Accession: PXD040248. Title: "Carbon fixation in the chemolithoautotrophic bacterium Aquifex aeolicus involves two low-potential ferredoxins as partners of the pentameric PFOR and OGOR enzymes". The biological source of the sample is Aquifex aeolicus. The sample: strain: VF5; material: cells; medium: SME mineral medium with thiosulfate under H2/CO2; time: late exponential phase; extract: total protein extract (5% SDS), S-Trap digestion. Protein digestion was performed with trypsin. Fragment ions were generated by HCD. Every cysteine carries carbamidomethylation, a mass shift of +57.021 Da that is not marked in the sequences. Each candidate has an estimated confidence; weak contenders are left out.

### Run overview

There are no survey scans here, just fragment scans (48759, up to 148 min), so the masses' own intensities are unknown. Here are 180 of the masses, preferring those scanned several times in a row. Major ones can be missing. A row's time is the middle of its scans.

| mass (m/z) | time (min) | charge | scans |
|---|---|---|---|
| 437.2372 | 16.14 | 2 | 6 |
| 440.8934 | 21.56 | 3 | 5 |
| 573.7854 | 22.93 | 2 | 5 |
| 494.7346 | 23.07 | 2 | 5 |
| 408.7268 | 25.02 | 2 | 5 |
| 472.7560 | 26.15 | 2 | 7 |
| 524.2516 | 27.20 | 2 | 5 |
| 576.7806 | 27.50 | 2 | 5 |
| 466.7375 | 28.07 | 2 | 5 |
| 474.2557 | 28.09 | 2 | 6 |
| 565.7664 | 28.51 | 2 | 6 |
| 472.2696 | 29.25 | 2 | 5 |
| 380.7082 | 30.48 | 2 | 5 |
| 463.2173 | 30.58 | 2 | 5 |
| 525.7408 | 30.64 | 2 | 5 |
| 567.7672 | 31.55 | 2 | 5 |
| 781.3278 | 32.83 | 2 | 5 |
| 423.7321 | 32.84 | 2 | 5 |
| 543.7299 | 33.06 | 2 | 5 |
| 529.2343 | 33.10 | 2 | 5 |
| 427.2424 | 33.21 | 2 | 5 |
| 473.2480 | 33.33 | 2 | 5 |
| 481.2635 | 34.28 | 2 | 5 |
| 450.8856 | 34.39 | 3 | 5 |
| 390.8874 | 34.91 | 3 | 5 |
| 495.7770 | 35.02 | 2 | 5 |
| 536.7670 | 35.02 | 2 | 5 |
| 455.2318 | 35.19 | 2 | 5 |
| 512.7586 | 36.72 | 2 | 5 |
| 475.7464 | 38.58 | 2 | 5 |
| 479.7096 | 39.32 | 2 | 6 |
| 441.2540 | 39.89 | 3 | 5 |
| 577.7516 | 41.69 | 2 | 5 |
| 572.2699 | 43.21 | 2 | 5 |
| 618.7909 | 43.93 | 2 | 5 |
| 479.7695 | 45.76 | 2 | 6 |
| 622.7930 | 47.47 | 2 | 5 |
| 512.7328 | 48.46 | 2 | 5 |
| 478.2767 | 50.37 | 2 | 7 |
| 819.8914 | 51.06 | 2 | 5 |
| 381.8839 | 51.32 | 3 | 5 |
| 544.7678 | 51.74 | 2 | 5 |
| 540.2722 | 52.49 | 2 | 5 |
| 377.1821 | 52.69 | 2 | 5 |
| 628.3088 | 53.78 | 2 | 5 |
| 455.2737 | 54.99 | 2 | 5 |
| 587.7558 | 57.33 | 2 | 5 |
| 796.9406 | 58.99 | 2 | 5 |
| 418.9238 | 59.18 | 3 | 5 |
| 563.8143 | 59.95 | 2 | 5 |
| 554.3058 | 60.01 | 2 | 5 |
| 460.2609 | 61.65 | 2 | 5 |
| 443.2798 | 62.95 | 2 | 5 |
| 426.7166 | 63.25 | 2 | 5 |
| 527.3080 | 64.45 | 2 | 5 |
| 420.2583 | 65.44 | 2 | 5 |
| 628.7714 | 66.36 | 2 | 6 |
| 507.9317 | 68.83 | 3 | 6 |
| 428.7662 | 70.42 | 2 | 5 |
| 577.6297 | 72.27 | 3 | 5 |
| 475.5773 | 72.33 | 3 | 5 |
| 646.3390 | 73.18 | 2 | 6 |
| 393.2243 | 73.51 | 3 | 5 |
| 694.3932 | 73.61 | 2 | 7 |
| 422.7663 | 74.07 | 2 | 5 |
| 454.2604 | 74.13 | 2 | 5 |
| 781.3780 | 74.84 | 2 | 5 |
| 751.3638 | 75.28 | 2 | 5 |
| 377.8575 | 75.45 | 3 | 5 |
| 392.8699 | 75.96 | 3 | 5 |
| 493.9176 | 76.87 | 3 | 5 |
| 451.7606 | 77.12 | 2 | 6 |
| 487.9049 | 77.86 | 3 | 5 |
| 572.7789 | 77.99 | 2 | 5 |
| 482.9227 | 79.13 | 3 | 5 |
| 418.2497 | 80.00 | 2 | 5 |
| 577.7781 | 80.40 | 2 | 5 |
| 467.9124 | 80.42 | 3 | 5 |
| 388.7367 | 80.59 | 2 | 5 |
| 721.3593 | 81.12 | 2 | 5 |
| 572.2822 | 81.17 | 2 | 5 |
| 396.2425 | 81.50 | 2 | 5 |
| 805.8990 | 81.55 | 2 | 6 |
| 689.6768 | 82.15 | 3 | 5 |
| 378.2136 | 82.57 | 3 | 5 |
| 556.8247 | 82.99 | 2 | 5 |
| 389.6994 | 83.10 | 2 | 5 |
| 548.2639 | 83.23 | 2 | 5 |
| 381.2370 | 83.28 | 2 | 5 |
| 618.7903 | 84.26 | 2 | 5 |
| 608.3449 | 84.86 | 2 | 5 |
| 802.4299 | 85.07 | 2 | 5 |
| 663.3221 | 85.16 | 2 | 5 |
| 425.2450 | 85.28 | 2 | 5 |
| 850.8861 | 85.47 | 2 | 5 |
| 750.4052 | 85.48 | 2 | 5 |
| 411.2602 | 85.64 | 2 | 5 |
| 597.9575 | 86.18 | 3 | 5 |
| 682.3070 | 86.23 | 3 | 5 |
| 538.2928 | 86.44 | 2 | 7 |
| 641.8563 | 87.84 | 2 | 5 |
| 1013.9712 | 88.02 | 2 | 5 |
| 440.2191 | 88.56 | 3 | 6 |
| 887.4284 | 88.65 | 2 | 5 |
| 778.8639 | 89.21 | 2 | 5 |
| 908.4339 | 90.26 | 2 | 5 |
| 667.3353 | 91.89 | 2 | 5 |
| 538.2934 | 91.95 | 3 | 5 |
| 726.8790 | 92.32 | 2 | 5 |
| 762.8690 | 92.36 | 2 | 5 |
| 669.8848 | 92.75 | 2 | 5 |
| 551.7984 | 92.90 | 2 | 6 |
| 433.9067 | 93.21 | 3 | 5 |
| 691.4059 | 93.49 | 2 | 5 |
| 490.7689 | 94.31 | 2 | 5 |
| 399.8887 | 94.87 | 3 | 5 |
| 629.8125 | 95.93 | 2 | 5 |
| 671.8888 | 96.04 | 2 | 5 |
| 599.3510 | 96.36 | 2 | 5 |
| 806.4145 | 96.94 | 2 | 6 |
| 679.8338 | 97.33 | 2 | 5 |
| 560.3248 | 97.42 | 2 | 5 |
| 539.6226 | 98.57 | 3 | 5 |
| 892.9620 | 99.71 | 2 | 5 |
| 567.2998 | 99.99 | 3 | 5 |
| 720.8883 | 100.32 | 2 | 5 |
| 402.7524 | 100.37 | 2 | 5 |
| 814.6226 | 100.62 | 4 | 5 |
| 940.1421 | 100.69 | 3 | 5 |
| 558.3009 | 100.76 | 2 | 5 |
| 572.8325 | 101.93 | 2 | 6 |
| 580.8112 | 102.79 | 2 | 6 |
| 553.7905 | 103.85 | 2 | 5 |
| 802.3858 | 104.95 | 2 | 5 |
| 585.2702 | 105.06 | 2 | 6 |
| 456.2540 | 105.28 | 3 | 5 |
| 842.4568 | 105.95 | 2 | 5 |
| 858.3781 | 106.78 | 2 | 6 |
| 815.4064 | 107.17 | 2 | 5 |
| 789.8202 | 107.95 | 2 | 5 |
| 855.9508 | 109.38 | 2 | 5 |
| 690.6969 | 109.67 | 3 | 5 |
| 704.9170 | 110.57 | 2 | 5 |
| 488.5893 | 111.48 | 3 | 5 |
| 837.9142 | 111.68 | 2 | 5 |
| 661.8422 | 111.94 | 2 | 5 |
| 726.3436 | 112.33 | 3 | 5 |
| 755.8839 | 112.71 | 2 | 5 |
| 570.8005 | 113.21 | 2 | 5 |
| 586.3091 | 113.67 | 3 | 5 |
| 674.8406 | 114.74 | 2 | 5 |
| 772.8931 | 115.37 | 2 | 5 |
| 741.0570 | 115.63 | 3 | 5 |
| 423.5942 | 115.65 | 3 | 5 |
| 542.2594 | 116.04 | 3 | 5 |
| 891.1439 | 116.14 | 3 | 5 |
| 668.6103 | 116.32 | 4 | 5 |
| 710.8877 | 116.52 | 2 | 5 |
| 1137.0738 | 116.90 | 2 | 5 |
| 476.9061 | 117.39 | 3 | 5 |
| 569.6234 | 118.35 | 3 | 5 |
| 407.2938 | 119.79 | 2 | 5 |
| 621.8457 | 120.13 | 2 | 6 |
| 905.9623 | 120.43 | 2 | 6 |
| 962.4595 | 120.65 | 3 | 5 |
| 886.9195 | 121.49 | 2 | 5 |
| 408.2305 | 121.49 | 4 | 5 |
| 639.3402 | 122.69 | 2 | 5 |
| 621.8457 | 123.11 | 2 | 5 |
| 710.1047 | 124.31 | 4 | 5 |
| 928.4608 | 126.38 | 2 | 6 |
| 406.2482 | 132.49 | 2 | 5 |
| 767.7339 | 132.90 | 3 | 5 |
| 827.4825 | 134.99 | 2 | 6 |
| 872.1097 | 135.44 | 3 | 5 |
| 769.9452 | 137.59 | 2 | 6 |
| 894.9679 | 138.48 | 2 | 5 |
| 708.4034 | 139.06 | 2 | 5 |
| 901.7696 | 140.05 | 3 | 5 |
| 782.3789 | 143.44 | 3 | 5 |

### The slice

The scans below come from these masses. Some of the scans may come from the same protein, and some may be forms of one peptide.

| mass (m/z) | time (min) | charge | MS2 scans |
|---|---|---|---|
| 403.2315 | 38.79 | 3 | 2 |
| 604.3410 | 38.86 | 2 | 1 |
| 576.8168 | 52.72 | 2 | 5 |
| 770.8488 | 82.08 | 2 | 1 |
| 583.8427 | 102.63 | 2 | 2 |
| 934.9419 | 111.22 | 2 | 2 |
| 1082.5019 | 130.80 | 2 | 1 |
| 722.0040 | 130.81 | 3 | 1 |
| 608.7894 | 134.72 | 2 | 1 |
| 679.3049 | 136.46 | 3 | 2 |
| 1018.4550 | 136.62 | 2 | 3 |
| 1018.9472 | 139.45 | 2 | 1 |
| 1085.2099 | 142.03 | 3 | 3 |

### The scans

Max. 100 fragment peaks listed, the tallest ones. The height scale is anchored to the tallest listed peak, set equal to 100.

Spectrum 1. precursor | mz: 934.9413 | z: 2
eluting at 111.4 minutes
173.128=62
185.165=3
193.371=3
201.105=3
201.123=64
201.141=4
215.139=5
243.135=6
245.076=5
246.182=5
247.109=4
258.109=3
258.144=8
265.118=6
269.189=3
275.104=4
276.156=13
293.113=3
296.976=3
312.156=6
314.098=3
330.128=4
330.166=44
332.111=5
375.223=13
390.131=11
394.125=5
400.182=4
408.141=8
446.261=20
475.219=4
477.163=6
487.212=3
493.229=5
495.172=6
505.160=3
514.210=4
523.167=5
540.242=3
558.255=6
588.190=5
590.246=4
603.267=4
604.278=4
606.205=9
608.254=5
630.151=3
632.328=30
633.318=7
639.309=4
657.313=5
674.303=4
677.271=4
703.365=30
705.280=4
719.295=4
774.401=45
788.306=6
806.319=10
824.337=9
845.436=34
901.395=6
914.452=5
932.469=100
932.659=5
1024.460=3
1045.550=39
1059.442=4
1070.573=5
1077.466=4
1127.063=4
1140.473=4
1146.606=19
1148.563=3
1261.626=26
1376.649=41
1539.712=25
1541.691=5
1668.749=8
Interpretation: SLEYDDTLSAAAGEAVEK
Est. probability: 0.99
Close rivals: n/a
Protein: Hydrogenase small subunit (mbhS1, O66894)
Annotated peaks: 173.13 -> a2+, 201.12 -> b2+, 215.14 -> TL internal, 243.14 -> LE internal, 258.11 -> AGE internal, 258.14 -> y2-H2O+, 265.12 -> EY-CO internal, 275.10 -> EY-H2O internal, 276.16 -> y2+, 293.11 -> EY internal, 312.16 -> b3-H2O+, 314.10 -> DDT-H2O internal, 330.17 -> b3+, 332.11 -> DDT internal, 375.22 -> y3+, 390.13 -> EYD-H2O internal, 394.13 -> YDD internal, 408.14 -> EYD internal, 446.26 -> y4+, 475.22 -> b4-H2O+, 493.23 -> b4+, 495.17 -> YDDT internal, 523.17 -> EYDD internal, 590.25 -> b5-H2O+, 608.25 -> b5+, 632.33 -> y6+, 703.37 -> y7+, 705.28 -> b6-H2O+, 774.40 -> y8+, 806.32 -> b7-H2O+, 824.34 -> b7+, 845.44 -> y9+, 914.45 -> y10-H2O+, 932.47 -> y10+, 1024.46 -> b9+, 1045.55 -> y11+, 1077.47 -> b10-H2O+, 1146.61 -> y12+, 1261.63 -> y13+, 1376.65 -> y14+, 1539.71 -> y15+, 1668.75 -> y16+

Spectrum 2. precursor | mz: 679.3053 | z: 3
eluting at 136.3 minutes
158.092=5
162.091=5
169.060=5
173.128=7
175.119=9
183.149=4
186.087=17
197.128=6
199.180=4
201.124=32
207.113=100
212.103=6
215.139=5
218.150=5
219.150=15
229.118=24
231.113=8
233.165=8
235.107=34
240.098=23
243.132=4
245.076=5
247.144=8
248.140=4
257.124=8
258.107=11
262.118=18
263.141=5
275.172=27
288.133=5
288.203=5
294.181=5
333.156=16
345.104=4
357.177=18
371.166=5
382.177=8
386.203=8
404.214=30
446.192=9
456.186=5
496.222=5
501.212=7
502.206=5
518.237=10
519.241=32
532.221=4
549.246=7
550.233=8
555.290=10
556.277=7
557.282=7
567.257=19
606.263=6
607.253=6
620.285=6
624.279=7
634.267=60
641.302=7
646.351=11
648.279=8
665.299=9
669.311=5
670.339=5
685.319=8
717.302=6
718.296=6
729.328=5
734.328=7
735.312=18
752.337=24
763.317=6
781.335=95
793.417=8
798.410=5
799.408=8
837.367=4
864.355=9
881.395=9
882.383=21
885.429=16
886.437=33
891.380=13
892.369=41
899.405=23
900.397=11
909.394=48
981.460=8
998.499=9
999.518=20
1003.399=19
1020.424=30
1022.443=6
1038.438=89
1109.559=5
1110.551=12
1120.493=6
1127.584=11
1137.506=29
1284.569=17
Interpretation: SFFNAGQFVEQFDDEGAK
Est. probability: 0.99
Close rivals: n/a
Protein: Hydrogenase small subunit (mbhS1, O66894)
Annotated peaks: 158.09 -> NA-CO internal, 186.09 -> NA internal, 201.12 -> y2-NH3+, 207.11 -> a2+, 218.15 -> y2+, 219.15 -> FV-CO internal, 235.11 -> b2+, 240.10 -> EQ-H2O internal, 245.08 -> DE internal, 247.14 -> FV internal, 257.12 -> AGQ internal, 258.11 -> EQ internal, 262.12 -> FN internal, 275.17 -> y3+, 333.16 -> FNA internal, 371.17 -> NAGQ internal, 382.18 -> b3+, 386.20 -> y4-H2O+, 404.21 -> y4+, 446.19 -> y8-H2O++, 496.22 -> b4+, 519.24 -> y5+, 549.25 -> b5-H2O+, 550.23 -> b5-NH3+, 567.26 -> b5+, 606.26 -> b6-H2O+, 607.25 -> b6-NH3+, 624.28 -> b6+, 634.27 -> y6+, 734.33 -> b7-H2O+, 735.31 -> b7-NH3+, 752.34 -> b7+, 781.34 -> y7+, 881.40 -> b8-H2O+, 882.38 -> b8-NH3+, 891.38 -> y8-H2O+, 892.37 -> y8-NH3+, 899.41 -> b8+, 909.39 -> y8+, 1020.42 -> y9-H2O+, 1038.44 -> y9+, 1137.51 -> y10+, 1284.57 -> y11+
Likely co-fragmented peptide: VEQLSLEDFFK (2+), giving 229.12 -> b2+, 294.18 -> y2+, 357.18 -> b3+, 556.28 -> y4+, 685.32 -> y5+, 885.43 -> y7+

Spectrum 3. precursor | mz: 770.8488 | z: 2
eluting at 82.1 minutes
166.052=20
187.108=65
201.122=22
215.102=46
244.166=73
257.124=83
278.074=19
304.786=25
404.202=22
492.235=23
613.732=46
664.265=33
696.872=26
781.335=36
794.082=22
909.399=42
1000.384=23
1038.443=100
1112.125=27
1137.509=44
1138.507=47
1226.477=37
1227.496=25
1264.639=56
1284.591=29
Relative to scan 2, this peptide measures about 495.21 Da lighter. Recurring here: that scan's y7+, y8+, y9+, y10+ and y11+. Shifted by that mass: that scan's b7+ to 257.12 (b3+ here).
Interpretation: AGQFVEQFDDEGAK
Est. probability: 0.90
Close rivals: n/a
Protein: Hydrogenase small subunit (mbhS1, O66894)
Annotated peaks: 201.12 -> y2-NH3+, 257.12 -> b3+, 781.34 -> y7+, 909.40 -> y8+, 1038.44 -> y9+, 1137.51 -> y10+, 1138.51 -> y10+ 13C, 1284.59 -> y11+

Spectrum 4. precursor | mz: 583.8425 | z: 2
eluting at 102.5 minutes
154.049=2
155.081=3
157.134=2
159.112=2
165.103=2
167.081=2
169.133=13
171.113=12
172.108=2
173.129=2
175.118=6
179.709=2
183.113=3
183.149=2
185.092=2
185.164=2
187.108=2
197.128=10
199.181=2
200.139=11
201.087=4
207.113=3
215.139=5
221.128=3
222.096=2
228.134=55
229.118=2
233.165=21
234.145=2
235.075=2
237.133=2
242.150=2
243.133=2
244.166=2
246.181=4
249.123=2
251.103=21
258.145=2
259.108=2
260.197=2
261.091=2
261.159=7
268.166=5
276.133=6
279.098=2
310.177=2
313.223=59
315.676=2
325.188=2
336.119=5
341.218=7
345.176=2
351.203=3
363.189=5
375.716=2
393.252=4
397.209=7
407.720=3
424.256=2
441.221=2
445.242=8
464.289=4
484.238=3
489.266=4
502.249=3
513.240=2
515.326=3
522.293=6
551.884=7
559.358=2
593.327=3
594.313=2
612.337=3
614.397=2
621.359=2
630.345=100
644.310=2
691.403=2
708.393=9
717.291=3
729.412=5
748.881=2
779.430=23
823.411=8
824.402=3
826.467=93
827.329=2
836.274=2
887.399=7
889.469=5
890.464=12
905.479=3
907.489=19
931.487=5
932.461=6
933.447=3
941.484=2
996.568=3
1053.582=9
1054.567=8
Interpretation: IGGIPVPGIESK
Est. probability: 0.99
Close rivals: n/a
Protein: Hydrogenase small subunit (mbhS1, O66894)
Annotated peaks: 155.08 -> PG internal, 169.13 -> PV-CO internal, 171.11 -> b2+, 197.13 -> PV internal, 200.14 -> a3+, 215.14 -> IE-CO internal, 228.13 -> b3+, 234.15 -> y2+, 243.13 -> IE internal, 268.17 -> GIP internal, 313.22 -> a4+, 315.68 -> y6++, 325.19 -> GGIP internal, 341.22 -> b4+, 345.18 -> y3-H2O+, 351.20 -> PVPG internal, 363.19 -> y3+, 397.21 -> PGIE internal, 464.29 -> PVPGI internal, 484.24 -> PGIES internal, 593.33 -> PVPGIE internal, 612.34 -> y6-H2O+, 630.35 -> y6+, 729.41 -> y7+, 826.47 -> y8+, 996.57 -> y10+

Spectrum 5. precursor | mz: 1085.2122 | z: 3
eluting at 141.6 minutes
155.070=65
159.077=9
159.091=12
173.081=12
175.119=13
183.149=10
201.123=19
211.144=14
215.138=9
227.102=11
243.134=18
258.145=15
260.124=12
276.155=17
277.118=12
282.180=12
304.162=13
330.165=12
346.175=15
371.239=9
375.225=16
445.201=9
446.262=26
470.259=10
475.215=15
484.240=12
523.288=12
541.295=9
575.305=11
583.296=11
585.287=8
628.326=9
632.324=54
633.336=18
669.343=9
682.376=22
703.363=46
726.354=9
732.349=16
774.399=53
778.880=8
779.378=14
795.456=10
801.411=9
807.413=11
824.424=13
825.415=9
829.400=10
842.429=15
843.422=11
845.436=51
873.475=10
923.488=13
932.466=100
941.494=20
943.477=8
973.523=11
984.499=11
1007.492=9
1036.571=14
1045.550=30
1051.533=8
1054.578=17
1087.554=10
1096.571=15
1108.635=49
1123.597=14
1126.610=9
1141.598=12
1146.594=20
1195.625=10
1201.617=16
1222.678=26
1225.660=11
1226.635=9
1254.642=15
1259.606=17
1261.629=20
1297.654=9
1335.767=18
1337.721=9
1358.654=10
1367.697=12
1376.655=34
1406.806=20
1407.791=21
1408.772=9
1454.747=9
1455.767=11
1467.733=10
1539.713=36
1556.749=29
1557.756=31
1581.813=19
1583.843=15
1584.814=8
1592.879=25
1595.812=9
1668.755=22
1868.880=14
Compared with scan 1, the neutral mass is about 1384.75 Da heavier. Shared peaks include that scan's y9+, y10+, y11+, y12+, y13+, y14+, y15+ and y16+.
Interpretation: SATPLASDVVLSMISLEYDDTLSAAAGEAVEK
Est. probability: 0.90
Close rivals: n/a
Protein: Hydrogenase small subunit (mbhS1, O66894)
Annotated peaks: 159.08 -> b2+, 183.15 -> PL-CO internal, 201.12 -> LS internal, 211.14 -> PL internal, 215.14 -> TL internal, 243.13 -> LE internal, 258.15 -> y2-H2O+, 260.12 -> b3+, 276.16 -> y2+, 282.18 -> PLA internal, 330.17 -> SLE internal, 375.23 -> y3+, 446.26 -> y4+, 470.26 -> b5+, 484.24 -> PLASD internal, 541.30 -> b6+, 575.31 -> y5+, 628.33 -> b7+, 632.32 -> y6+, 703.36 -> y7+, 774.40 -> y8+, 824.42 -> b9-H2O+, 842.43 -> b9+, 845.44 -> y9+, 923.49 -> b10-H2O+, 932.47 -> y10+, 941.49 -> b10+, 1036.57 -> b11-H2O+, 1045.55 -> y11+, 1054.58 -> b11+, 1123.60 -> b12-H2O+, 1141.60 -> b12+, 1146.59 -> y12+, 1254.64 -> b13-H2O+, 1261.63 -> y13+, 1358.65 -> y14-H2O+, 1376.66 -> y14+, 1454.75 -> b15-H2O+, 1539.71 -> y15+, 1668.76 -> y16+, 1868.88 -> y18+

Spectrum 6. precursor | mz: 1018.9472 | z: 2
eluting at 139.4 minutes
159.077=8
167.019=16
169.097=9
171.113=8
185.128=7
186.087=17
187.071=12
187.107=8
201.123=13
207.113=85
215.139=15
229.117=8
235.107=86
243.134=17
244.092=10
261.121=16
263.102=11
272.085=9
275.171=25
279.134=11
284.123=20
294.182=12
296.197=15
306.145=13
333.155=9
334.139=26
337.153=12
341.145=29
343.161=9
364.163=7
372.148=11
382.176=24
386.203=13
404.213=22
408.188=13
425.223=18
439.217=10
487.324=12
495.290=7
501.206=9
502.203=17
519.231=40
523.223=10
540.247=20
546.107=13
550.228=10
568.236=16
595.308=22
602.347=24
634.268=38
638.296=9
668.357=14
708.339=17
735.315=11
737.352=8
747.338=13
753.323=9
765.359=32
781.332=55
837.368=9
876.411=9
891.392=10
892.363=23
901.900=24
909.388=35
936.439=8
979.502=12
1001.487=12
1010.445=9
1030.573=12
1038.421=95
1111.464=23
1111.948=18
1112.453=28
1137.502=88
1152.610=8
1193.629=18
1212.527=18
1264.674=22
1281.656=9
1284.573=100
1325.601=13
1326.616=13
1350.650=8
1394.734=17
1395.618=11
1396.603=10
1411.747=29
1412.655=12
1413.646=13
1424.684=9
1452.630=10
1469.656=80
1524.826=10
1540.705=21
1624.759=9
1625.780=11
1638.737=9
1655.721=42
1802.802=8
Against scan 2, the neutral mass is about 0.99 Da heavier. Recurring here: that scan's y4+, y5+, y6+, y7+, y8+, y9+, y10+ and y11+. Shifted by that mass: scan 2's b5+ to 568.24, b7+ to 753.32.
Interpretation: SFFN[Deamidated]AGQFVEQFDDEGAK
Est. probability: 0.99
Close rivals: n/a
Protein: Hydrogenase small subunit (mbhS1, O66894)
Annotated peaks: 159.08 -> N[Deamidated]A-CO internal, 186.09 -> GQ internal, 187.07 -> N[Deamidated]A internal, 201.12 -> y2-NH3+, 207.11 -> a2+, 229.12 -> VE internal, 235.11 -> b2+, 244.09 -> N[Deamidated]AG internal, 263.10 -> FN[Deamidated] internal, 275.17 -> y3+, 333.16 -> GQF internal, 334.14 -> FN[Deamidated]A internal, 364.16 -> b3-H2O+, 372.15 -> N[Deamidated]AGQ internal, 382.18 -> b3+, 386.20 -> y4-H2O+, 404.21 -> y4+, 519.23 -> y5+, 540.25 -> a5+, 550.23 -> b5-H2O+, 568.24 -> b5+, 634.27 -> y6+, 735.32 -> b7-H2O+, 753.32 -> b7+, 781.33 -> y7+, 891.39 -> y8-H2O+, 892.36 -> y8-NH3+, 901.90 -> y16++, 909.39 -> y8+, 1010.45 -> parent-NH3++, 1038.42 -> y9+, 1111.46 -> b10-NH3+, 1137.50 -> y10+, 1284.57 -> y11+, 1395.62 -> y12-NH3+, 1412.66 -> y12+, 1413.65 -> y12+ 13C, 1452.63 -> y13-NH3+, 1469.66 -> y13+, 1540.71 -> y14+, 1655.72 -> y15+, 1802.80 -> y16+

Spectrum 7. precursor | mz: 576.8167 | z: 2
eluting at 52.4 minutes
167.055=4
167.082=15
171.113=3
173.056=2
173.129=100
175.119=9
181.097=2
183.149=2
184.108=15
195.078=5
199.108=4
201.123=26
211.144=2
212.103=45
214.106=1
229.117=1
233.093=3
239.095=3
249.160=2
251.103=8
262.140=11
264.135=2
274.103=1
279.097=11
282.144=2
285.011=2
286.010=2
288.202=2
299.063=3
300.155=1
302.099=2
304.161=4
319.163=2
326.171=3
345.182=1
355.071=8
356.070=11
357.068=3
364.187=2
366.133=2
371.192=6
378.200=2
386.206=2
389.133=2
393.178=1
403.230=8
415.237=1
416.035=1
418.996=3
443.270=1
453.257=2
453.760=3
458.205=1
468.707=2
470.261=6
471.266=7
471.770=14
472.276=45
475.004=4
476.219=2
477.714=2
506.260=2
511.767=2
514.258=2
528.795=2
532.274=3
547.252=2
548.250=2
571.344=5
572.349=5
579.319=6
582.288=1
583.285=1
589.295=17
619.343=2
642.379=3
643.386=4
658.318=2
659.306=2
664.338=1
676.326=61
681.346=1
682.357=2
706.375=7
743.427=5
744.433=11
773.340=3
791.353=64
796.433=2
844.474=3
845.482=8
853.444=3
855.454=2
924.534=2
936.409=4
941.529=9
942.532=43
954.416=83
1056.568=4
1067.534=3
Interpretation: PNPTTAVPIDK
Est. probability: 0.98
Close rivals: n/a
Protein: Hydrogenase small subunit (mbhS1, O66894)
Annotated peaks: 184.11 -> a2+, 195.08 -> b2-NH3+, 212.10 -> b2+, 262.14 -> y2+, 393.18 -> b4-NH3+, 471.27 -> y9++, 472.28 -> y4+, 571.34 -> y5+, 582.29 -> b6+, 642.38 -> y6+, 664.34 -> b7-NH3+, 743.43 -> y7+, 844.47 -> y8+, 941.53 -> y9+

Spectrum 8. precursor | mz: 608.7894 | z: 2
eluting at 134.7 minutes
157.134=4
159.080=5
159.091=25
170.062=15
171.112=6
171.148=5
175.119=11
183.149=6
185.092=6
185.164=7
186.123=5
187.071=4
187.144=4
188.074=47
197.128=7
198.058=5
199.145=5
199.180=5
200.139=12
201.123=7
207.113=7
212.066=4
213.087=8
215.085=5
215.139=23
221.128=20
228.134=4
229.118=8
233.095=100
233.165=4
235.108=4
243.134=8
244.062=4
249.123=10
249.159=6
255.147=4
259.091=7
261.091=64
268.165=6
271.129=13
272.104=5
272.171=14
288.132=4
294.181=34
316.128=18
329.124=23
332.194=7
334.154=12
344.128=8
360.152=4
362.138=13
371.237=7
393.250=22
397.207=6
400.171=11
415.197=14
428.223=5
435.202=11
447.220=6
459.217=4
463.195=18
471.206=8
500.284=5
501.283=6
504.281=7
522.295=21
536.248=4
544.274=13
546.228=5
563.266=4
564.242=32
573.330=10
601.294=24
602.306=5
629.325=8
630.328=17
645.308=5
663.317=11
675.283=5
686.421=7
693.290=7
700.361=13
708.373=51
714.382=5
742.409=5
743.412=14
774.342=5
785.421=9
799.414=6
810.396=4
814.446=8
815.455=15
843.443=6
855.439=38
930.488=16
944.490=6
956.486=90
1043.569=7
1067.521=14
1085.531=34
Interpretation: METFWEVFK
Est. probability: 0.99
Close rivals: n/a
Protein: Hydrogenase small subunit (mbhS1, O66894)
Annotated peaks: 159.09 -> imm(W), 201.12 -> EV-CO internal, 221.13 -> TF-CO internal, 229.12 -> EV internal, 233.10 -> a2+, 249.12 -> TF internal, 261.09 -> b2+, 288.13 -> WE-CO internal, 294.18 -> y2+, 316.13 -> WE internal, 334.15 -> FW internal, 344.13 -> b3-H2O+, 362.14 -> b3+, 393.25 -> y3+, 415.20 -> WEV internal, 428.22 -> y6++, 435.20 -> TFW internal, 463.20 -> FWE internal, 504.28 -> y4-H2O+, 522.30 -> y4+, 564.24 -> ETFW internal, 708.37 -> y5+, 855.44 -> y6+, 956.49 -> y7+, 1067.52 -> y8-H2O+, 1085.53 -> y8+

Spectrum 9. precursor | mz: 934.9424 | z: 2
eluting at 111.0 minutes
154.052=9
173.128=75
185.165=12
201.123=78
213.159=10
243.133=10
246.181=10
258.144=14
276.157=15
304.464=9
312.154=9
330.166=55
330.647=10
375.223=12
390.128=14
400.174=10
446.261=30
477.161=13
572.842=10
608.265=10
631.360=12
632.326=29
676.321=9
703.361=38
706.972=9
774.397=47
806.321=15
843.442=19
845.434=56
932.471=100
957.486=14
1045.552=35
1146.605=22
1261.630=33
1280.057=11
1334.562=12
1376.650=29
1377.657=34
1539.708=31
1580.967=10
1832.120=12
Same precursor as scan 1 and at about the same time. Shared peaks include scan 1's y8+, y9+, y10+, y11+, y12+, y13+, y14+ and y15+.
Interpretation: SLEYDDTLSAAAGEAVEK
Est. probability: 0.99
Close rivals: n/a
Protein: Hydrogenase small subunit (mbhS1, O66894)
Annotated peaks: 173.13 -> a2+, 201.12 -> b2+, 243.13 -> LE internal, 258.14 -> y2-H2O+, 276.16 -> y2+, 312.15 -> b3-H2O+, 330.17 -> b3+, 375.22 -> y3+, 446.26 -> y4+, 608.27 -> b5+, 632.33 -> y6+, 703.36 -> y7+, 774.40 -> y8+, 806.32 -> b7-H2O+, 845.43 -> y9+, 932.47 -> y10+, 1045.55 -> y11+, 1146.61 -> y12+, 1261.63 -> y13+, 1376.65 -> y14+, 1377.66 -> y14+ 13C, 1539.71 -> y15+

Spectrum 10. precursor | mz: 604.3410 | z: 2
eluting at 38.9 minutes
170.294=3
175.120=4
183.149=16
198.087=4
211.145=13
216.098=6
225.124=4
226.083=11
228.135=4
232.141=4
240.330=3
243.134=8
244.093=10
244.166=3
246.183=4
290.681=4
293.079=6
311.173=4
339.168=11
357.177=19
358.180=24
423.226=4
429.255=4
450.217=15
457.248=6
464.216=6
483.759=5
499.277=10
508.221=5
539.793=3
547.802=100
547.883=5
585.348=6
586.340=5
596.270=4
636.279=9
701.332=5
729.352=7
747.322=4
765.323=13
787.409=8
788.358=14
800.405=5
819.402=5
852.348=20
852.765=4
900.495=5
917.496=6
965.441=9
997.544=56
Interpretation: IPPLDSQGRPK
Est. probability: 0.99
Close rivals: n/a
Protein: Hydrogenase small subunit (mbhS1, O66894)
Annotated peaks: 183.15 -> a2+, 198.09 -> SQ-H2O internal, 211.15 -> b2+, 216.10 -> SQ internal, 244.17 -> y2+, 423.23 -> PPLD internal, 499.28 -> y9++, 547.80 -> y10++, 585.35 -> y5+, 787.41 -> y7+, 900.50 -> y8+, 997.54 -> y9+

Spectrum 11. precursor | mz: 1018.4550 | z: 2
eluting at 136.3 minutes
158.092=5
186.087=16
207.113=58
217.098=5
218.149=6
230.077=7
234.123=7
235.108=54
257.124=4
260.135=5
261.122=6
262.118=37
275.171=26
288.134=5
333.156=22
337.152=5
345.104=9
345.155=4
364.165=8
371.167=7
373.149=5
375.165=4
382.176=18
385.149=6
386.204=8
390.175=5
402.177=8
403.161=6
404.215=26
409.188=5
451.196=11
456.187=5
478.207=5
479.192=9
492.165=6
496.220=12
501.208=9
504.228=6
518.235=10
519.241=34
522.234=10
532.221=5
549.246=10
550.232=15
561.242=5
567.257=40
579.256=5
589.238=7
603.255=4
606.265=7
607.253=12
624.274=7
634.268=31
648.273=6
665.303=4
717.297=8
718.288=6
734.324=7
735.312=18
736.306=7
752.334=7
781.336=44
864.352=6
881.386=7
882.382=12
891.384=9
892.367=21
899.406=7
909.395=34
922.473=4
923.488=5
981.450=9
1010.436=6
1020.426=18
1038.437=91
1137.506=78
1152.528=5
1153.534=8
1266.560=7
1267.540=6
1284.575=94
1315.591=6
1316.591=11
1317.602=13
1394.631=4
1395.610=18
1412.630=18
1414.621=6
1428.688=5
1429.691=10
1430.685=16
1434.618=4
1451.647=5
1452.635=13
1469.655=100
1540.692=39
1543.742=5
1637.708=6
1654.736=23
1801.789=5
The same neutral mass as scan 2, at another charge and at about the same time. The peaks in common include scan 2's y4+, y5+, y6+, y7+, y8+, y9+, y10+ and y11+.
Interpretation: SFFNAGQFVEQFDDEGAK
Est. probability: 0.99
Close rivals: n/a
Protein: Hydrogenase small subunit (mbhS1, O66894)
Annotated peaks: 158.09 -> NA-CO internal, 186.09 -> NA internal, 207.11 -> a2+, 217.10 -> b2-H2O+, 218.15 -> y2+, 234.12 -> FN-CO internal, 235.11 -> b2+, 257.12 -> AGQ internal, 262.12 -> FN internal, 275.17 -> y3+, 333.16 -> FNA internal, 364.17 -> b3-H2O+, 371.17 -> NAGQ internal, 382.18 -> b3+, 386.20 -> y4-H2O+, 390.18 -> FNAG internal, 404.22 -> y4+, 409.19 -> FFN internal, 478.21 -> b4-H2O+, 479.19 -> b4-NH3+, 496.22 -> b4+, 519.24 -> y5+, 549.25 -> b5-H2O+, 550.23 -> b5-NH3+, 567.26 -> b5+, 606.27 -> b6-H2O+, 607.25 -> b6-NH3+, 624.27 -> b6+, 634.27 -> y6+, 734.32 -> b7-H2O+, 735.31 -> b7-NH3+, 752.33 -> b7+, 781.34 -> y7+, 881.39 -> b8-H2O+, 882.38 -> b8-NH3+, 891.38 -> y8-H2O+, 892.37 -> y8-NH3+, 899.41 -> b8+, 909.40 -> y8+, 981.45 -> b9-NH3+, 1020.43 -> y9-H2O+, 1038.44 -> y9+, 1137.51 -> y10+, 1266.56 -> y11-H2O+, 1267.54 -> y11-NH3+, 1284.58 -> y11+, 1394.63 -> y12-H2O+, 1395.61 -> y12-NH3+, 1412.63 -> y12+, 1451.65 -> y13-H2O+, 1452.64 -> y13-NH3+, 1469.66 -> y13+, 1540.69 -> y14+, 1637.71 -> y15-NH3+, 1654.74 -> y15+, 1801.79 -> y16+

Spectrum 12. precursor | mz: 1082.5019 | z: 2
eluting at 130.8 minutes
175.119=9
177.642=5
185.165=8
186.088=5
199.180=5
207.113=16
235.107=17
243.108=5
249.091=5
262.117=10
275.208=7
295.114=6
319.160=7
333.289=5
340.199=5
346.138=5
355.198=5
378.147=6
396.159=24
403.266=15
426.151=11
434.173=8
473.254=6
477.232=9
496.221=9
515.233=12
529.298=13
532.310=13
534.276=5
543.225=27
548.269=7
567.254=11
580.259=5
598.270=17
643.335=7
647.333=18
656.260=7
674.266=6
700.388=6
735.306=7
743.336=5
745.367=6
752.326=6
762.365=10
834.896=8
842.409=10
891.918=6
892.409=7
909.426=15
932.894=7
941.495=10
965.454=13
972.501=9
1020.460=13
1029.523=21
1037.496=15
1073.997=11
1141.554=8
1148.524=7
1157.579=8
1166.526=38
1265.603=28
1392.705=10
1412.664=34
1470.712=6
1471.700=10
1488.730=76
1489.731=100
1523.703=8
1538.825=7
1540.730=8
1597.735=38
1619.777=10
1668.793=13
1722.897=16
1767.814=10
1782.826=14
Compared with scan 11, the neutral mass is about 128.09 Da heavier. Shared peaks include that scan's b2+, b4+, b5+ and b7+. Moved by the same mass: that scan's y3+ to 403.27 (y4+ here), y4+ to 532.31 (y5+ here), y5+ to 647.33 (y6+ here), y6+ to 762.37 (y7+ here), y7+ to 909.43 (y8+ here).
Interpretation: SFFNAGQFVEQFDDEGAKK
Est. probability: 0.99
Close rivals: n/a
Protein: Hydrogenase small subunit (mbhS1, O66894)
Annotated peaks: 186.09 -> NA internal, 207.11 -> a2+, 235.11 -> b2+, 243.11 -> NAG internal, 262.12 -> FN internal, 275.21 -> y2+, 403.27 -> y4+, 496.22 -> b4+, 532.31 -> y5+, 567.25 -> b5+, 647.33 -> y6+, 735.31 -> b7-NH3+, 752.33 -> b7+, 762.37 -> y7+, 834.90 -> y15++, 891.92 -> y16++, 892.41 -> y8-NH3+, 909.43 -> y8+, 965.45 -> y17++, 1020.46 -> y9-NH3+, 1037.50 -> y9+, 1074.00 -> parent-NH3++, 1148.52 -> y10-H2O+, 1166.53 -> y10+, 1265.60 -> y11+, 1412.66 -> y12+, 1523.70 -> y13-NH3+, 1540.73 -> y13+, 1597.74 -> y14+, 1668.79 -> y15+, 1782.83 -> y16+

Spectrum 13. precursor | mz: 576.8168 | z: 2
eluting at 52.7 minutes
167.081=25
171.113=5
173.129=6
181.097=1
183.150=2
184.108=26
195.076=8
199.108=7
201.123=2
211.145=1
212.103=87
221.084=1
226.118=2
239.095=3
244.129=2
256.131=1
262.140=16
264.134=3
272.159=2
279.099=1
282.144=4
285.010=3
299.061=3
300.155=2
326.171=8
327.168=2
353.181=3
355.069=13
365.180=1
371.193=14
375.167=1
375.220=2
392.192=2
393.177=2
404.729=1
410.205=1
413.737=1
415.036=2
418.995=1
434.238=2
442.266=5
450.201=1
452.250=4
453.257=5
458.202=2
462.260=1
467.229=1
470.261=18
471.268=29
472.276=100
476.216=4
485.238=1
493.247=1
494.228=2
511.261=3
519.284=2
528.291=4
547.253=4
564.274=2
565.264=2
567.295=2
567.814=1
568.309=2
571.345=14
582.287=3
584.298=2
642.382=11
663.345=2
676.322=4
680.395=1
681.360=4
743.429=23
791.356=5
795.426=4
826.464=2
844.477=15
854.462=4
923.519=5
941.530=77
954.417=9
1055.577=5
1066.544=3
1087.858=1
Same precursor as scan 7 and at about the same time. Recurring here: that scan's y2+, y4+, y5+, y6+, y7+, y8+, y9+ and y9++.
Interpretation: PNPTTAVPIDK
Est. probability: 0.99
Close rivals: n/a
Protein: Hydrogenase small subunit (mbhS1, O66894)
Annotated peaks: 171.11 -> AV internal, 181.10 -> PT-H2O internal, 183.15 -> PI-CO internal, 184.11 -> a2+, 195.08 -> b2-NH3+, 199.11 -> PT internal, 211.15 -> PI internal, 212.10 -> b2+, 244.13 -> y2-H2O+, 262.14 -> y2+, 272.16 -> TAV internal, 282.14 -> PTT-H2O internal, 300.16 -> PTT internal, 326.17 -> PID internal, 371.19 -> PTTA internal, 375.22 -> y3+, 392.19 -> b4-H2O+, 393.18 -> b4-NH3+, 410.21 -> b4+, 413.74 -> y8-H2O++, 462.26 -> y9-H2O++, 470.26 -> PTTAV internal, 471.27 -> y9++, 472.28 -> y4+, 494.23 -> b5-NH3+, 519.28 -> y10-H2O++, 528.29 -> y10++, 564.27 -> b6-H2O+, 565.26 -> b6-NH3+, 567.81 -> parent-H2O++, 571.35 -> y5+, 582.29 -> b6+, 642.38 -> y6+, 663.35 -> b7-H2O+, 681.36 -> b7+, 743.43 -> y7+, 826.46 -> y8-H2O+, 844.48 -> y8+, 923.52 -> y9-H2O+, 941.53 -> y9+, 1055.58 -> y10+

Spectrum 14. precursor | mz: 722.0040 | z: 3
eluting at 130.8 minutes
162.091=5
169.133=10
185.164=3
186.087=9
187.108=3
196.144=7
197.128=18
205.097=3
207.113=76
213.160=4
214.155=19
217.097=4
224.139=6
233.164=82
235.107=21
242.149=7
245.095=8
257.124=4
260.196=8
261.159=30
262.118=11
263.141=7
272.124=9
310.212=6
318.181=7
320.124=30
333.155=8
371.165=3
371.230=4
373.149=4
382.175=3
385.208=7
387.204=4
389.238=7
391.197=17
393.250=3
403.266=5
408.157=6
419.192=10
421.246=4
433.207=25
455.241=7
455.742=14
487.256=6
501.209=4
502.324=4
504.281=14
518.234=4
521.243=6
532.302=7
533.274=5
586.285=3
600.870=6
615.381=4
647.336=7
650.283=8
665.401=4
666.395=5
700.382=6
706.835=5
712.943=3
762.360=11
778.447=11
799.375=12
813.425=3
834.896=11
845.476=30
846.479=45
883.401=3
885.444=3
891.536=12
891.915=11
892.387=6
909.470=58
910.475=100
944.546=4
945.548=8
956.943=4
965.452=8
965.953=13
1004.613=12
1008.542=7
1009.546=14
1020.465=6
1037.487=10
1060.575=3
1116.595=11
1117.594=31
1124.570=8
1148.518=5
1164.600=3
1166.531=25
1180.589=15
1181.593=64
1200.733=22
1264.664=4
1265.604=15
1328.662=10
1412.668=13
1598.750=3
Same neutral mass as scan 12, in a different charge state and at about the same time. Shared peaks include that scan's y7+, y9+, y10+, y11+, y12+, y15++, y16++ and y17++.
Interpretation: SFFNAGQFVEQFDDEGAKK
Est. probability: 0.99
Close rivals: n/a
Protein: Hydrogenase small subunit (mbhS1, O66894)
Annotated peaks: 207.11 -> a2+, 217.10 -> b2-H2O+, 235.11 -> b2+, 257.12 -> AGQ internal, 333.16 -> FNA internal, 371.17 -> NAGQ internal, 382.18 -> b3+, 403.27 -> y4+, 532.30 -> y5+, 647.34 -> y6+, 706.84 -> y12++, 762.36 -> y7+, 799.38 -> y14++, 834.90 -> y15++, 883.40 -> y16-NH3++, 891.92 -> y16++, 956.94 -> y17-NH3++, 965.45 -> y17++, 965.95 -> y17++ 13C, 1020.47 -> y9-NH3+, 1037.49 -> y9+, 1148.52 -> y10-H2O+, 1166.53 -> y10+, 1265.60 -> y11+, 1412.67 -> y12+
Likely co-fragmented peptide: LFGDVPM[Oxidation]YIELK (2+), giving 260.20 -> y2+, 261.16 -> b2+, 318.18 -> b3+, 389.24 -> y3+, 433.21 -> b4+, 502.32 -> y4+, 909.47 -> y7+, 1008.54 -> y8+, 1180.59 -> y10+

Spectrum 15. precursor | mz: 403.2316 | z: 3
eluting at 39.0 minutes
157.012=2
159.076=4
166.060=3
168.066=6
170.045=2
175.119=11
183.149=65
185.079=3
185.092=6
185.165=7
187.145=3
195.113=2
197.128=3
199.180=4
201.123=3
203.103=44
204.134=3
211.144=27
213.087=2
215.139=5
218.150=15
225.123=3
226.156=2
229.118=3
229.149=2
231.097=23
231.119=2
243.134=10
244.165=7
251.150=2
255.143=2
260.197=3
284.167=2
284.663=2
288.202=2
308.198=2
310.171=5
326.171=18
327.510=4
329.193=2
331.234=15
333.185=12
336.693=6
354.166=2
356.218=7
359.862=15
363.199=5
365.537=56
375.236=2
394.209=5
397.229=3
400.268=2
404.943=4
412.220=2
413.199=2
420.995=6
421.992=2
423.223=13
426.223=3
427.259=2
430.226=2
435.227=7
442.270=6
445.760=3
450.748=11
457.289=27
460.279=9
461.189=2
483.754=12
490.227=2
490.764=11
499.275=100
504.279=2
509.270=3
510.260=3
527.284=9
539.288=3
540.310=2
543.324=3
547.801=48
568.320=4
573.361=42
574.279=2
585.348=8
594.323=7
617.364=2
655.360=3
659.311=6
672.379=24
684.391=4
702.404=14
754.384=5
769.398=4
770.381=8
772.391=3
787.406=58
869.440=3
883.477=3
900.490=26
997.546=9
Same neutral mass as scan 10, at another charge and at about the same time. The peaks in common include that scan's b2+, y2+, y5+, y7+, y8+, y9+, y9++ and y10++.
Interpretation: IPPLDSQGRPK
Est. probability: 0.99
Close rivals: n/a
Protein: Hydrogenase small subunit (mbhS1, O66894)
Annotated peaks: 183.15 -> a2+, 195.11 -> PP internal, 201.12 -> LD-CO internal, 211.14 -> b2+, 226.16 -> y2-H2O+, 229.12 -> LD internal, 229.15 -> y4++, 244.17 -> y2+, 284.66 -> y5-NH3++, 308.20 -> b3+, 326.17 -> PLD internal, 333.19 -> y9+++, 336.69 -> y6++, 365.54 -> y10+++, 394.21 -> y7++, 397.23 -> parent-H2O+++, 400.27 -> y3+, 423.22 -> PPLD internal, 450.75 -> y8++, 457.29 -> y4+, 490.76 -> y9-NH3++, 499.28 -> y9++, 510.26 -> PPLDS internal, 539.29 -> y10-NH3++, 547.80 -> y10++, 568.32 -> y5-NH3+, 585.35 -> y5+, 672.38 -> y6+, 769.40 -> y7-H2O+, 770.38 -> y7-NH3+, 787.41 -> y7+, 900.49 -> y8+, 997.55 -> y9+

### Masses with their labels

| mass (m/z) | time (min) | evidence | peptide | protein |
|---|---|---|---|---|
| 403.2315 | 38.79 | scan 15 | IPPLDSQGRPK | mbhS1 |
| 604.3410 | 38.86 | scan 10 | IPPLDSQGRPK | mbhS1 |
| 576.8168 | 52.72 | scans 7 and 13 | PNPTTAVPIDK | mbhS1 |
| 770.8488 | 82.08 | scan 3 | AGQFVEQFDDEGAK | mbhS1 |
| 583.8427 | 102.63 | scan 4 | IGGIPVPGIESK | mbhS1 |
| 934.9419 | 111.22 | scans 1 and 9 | SLEYDDTLSAAAGEAVEK | mbhS1 |
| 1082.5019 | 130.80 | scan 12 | SFFNAGQFVEQFDDEGAKK | mbhS1 |
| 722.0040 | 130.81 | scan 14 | SFFNAGQFVEQFDDEGAKK | mbhS1 |
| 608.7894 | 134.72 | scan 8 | METFWEVFK | mbhS1 |
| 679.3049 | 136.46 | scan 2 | SFFNAGQFVEQFDDEGAK | mbhS1 |
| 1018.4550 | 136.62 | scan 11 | SFFNAGQFVEQFDDEGAK | mbhS1 |
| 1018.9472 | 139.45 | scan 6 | SFFN[Deamidated]AGQFVEQFDDEGAK | mbhS1 |
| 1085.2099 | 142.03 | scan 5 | SATPLASDVVLSMISLEYDDTLSAAAGEAVEK | mbhS1 |

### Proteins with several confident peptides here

- Scans 1, 2, 3, 4, 5, 6, 7, 8, 9, 10, 11, 12, 13, 14 and 15: 9 peptides of Hydrogenase small subunit (mbhS1, O66894). These scans cover residues 1-9, 69-100, 168-178, 211-221, 236-254 and 309-320 of its 353 residues.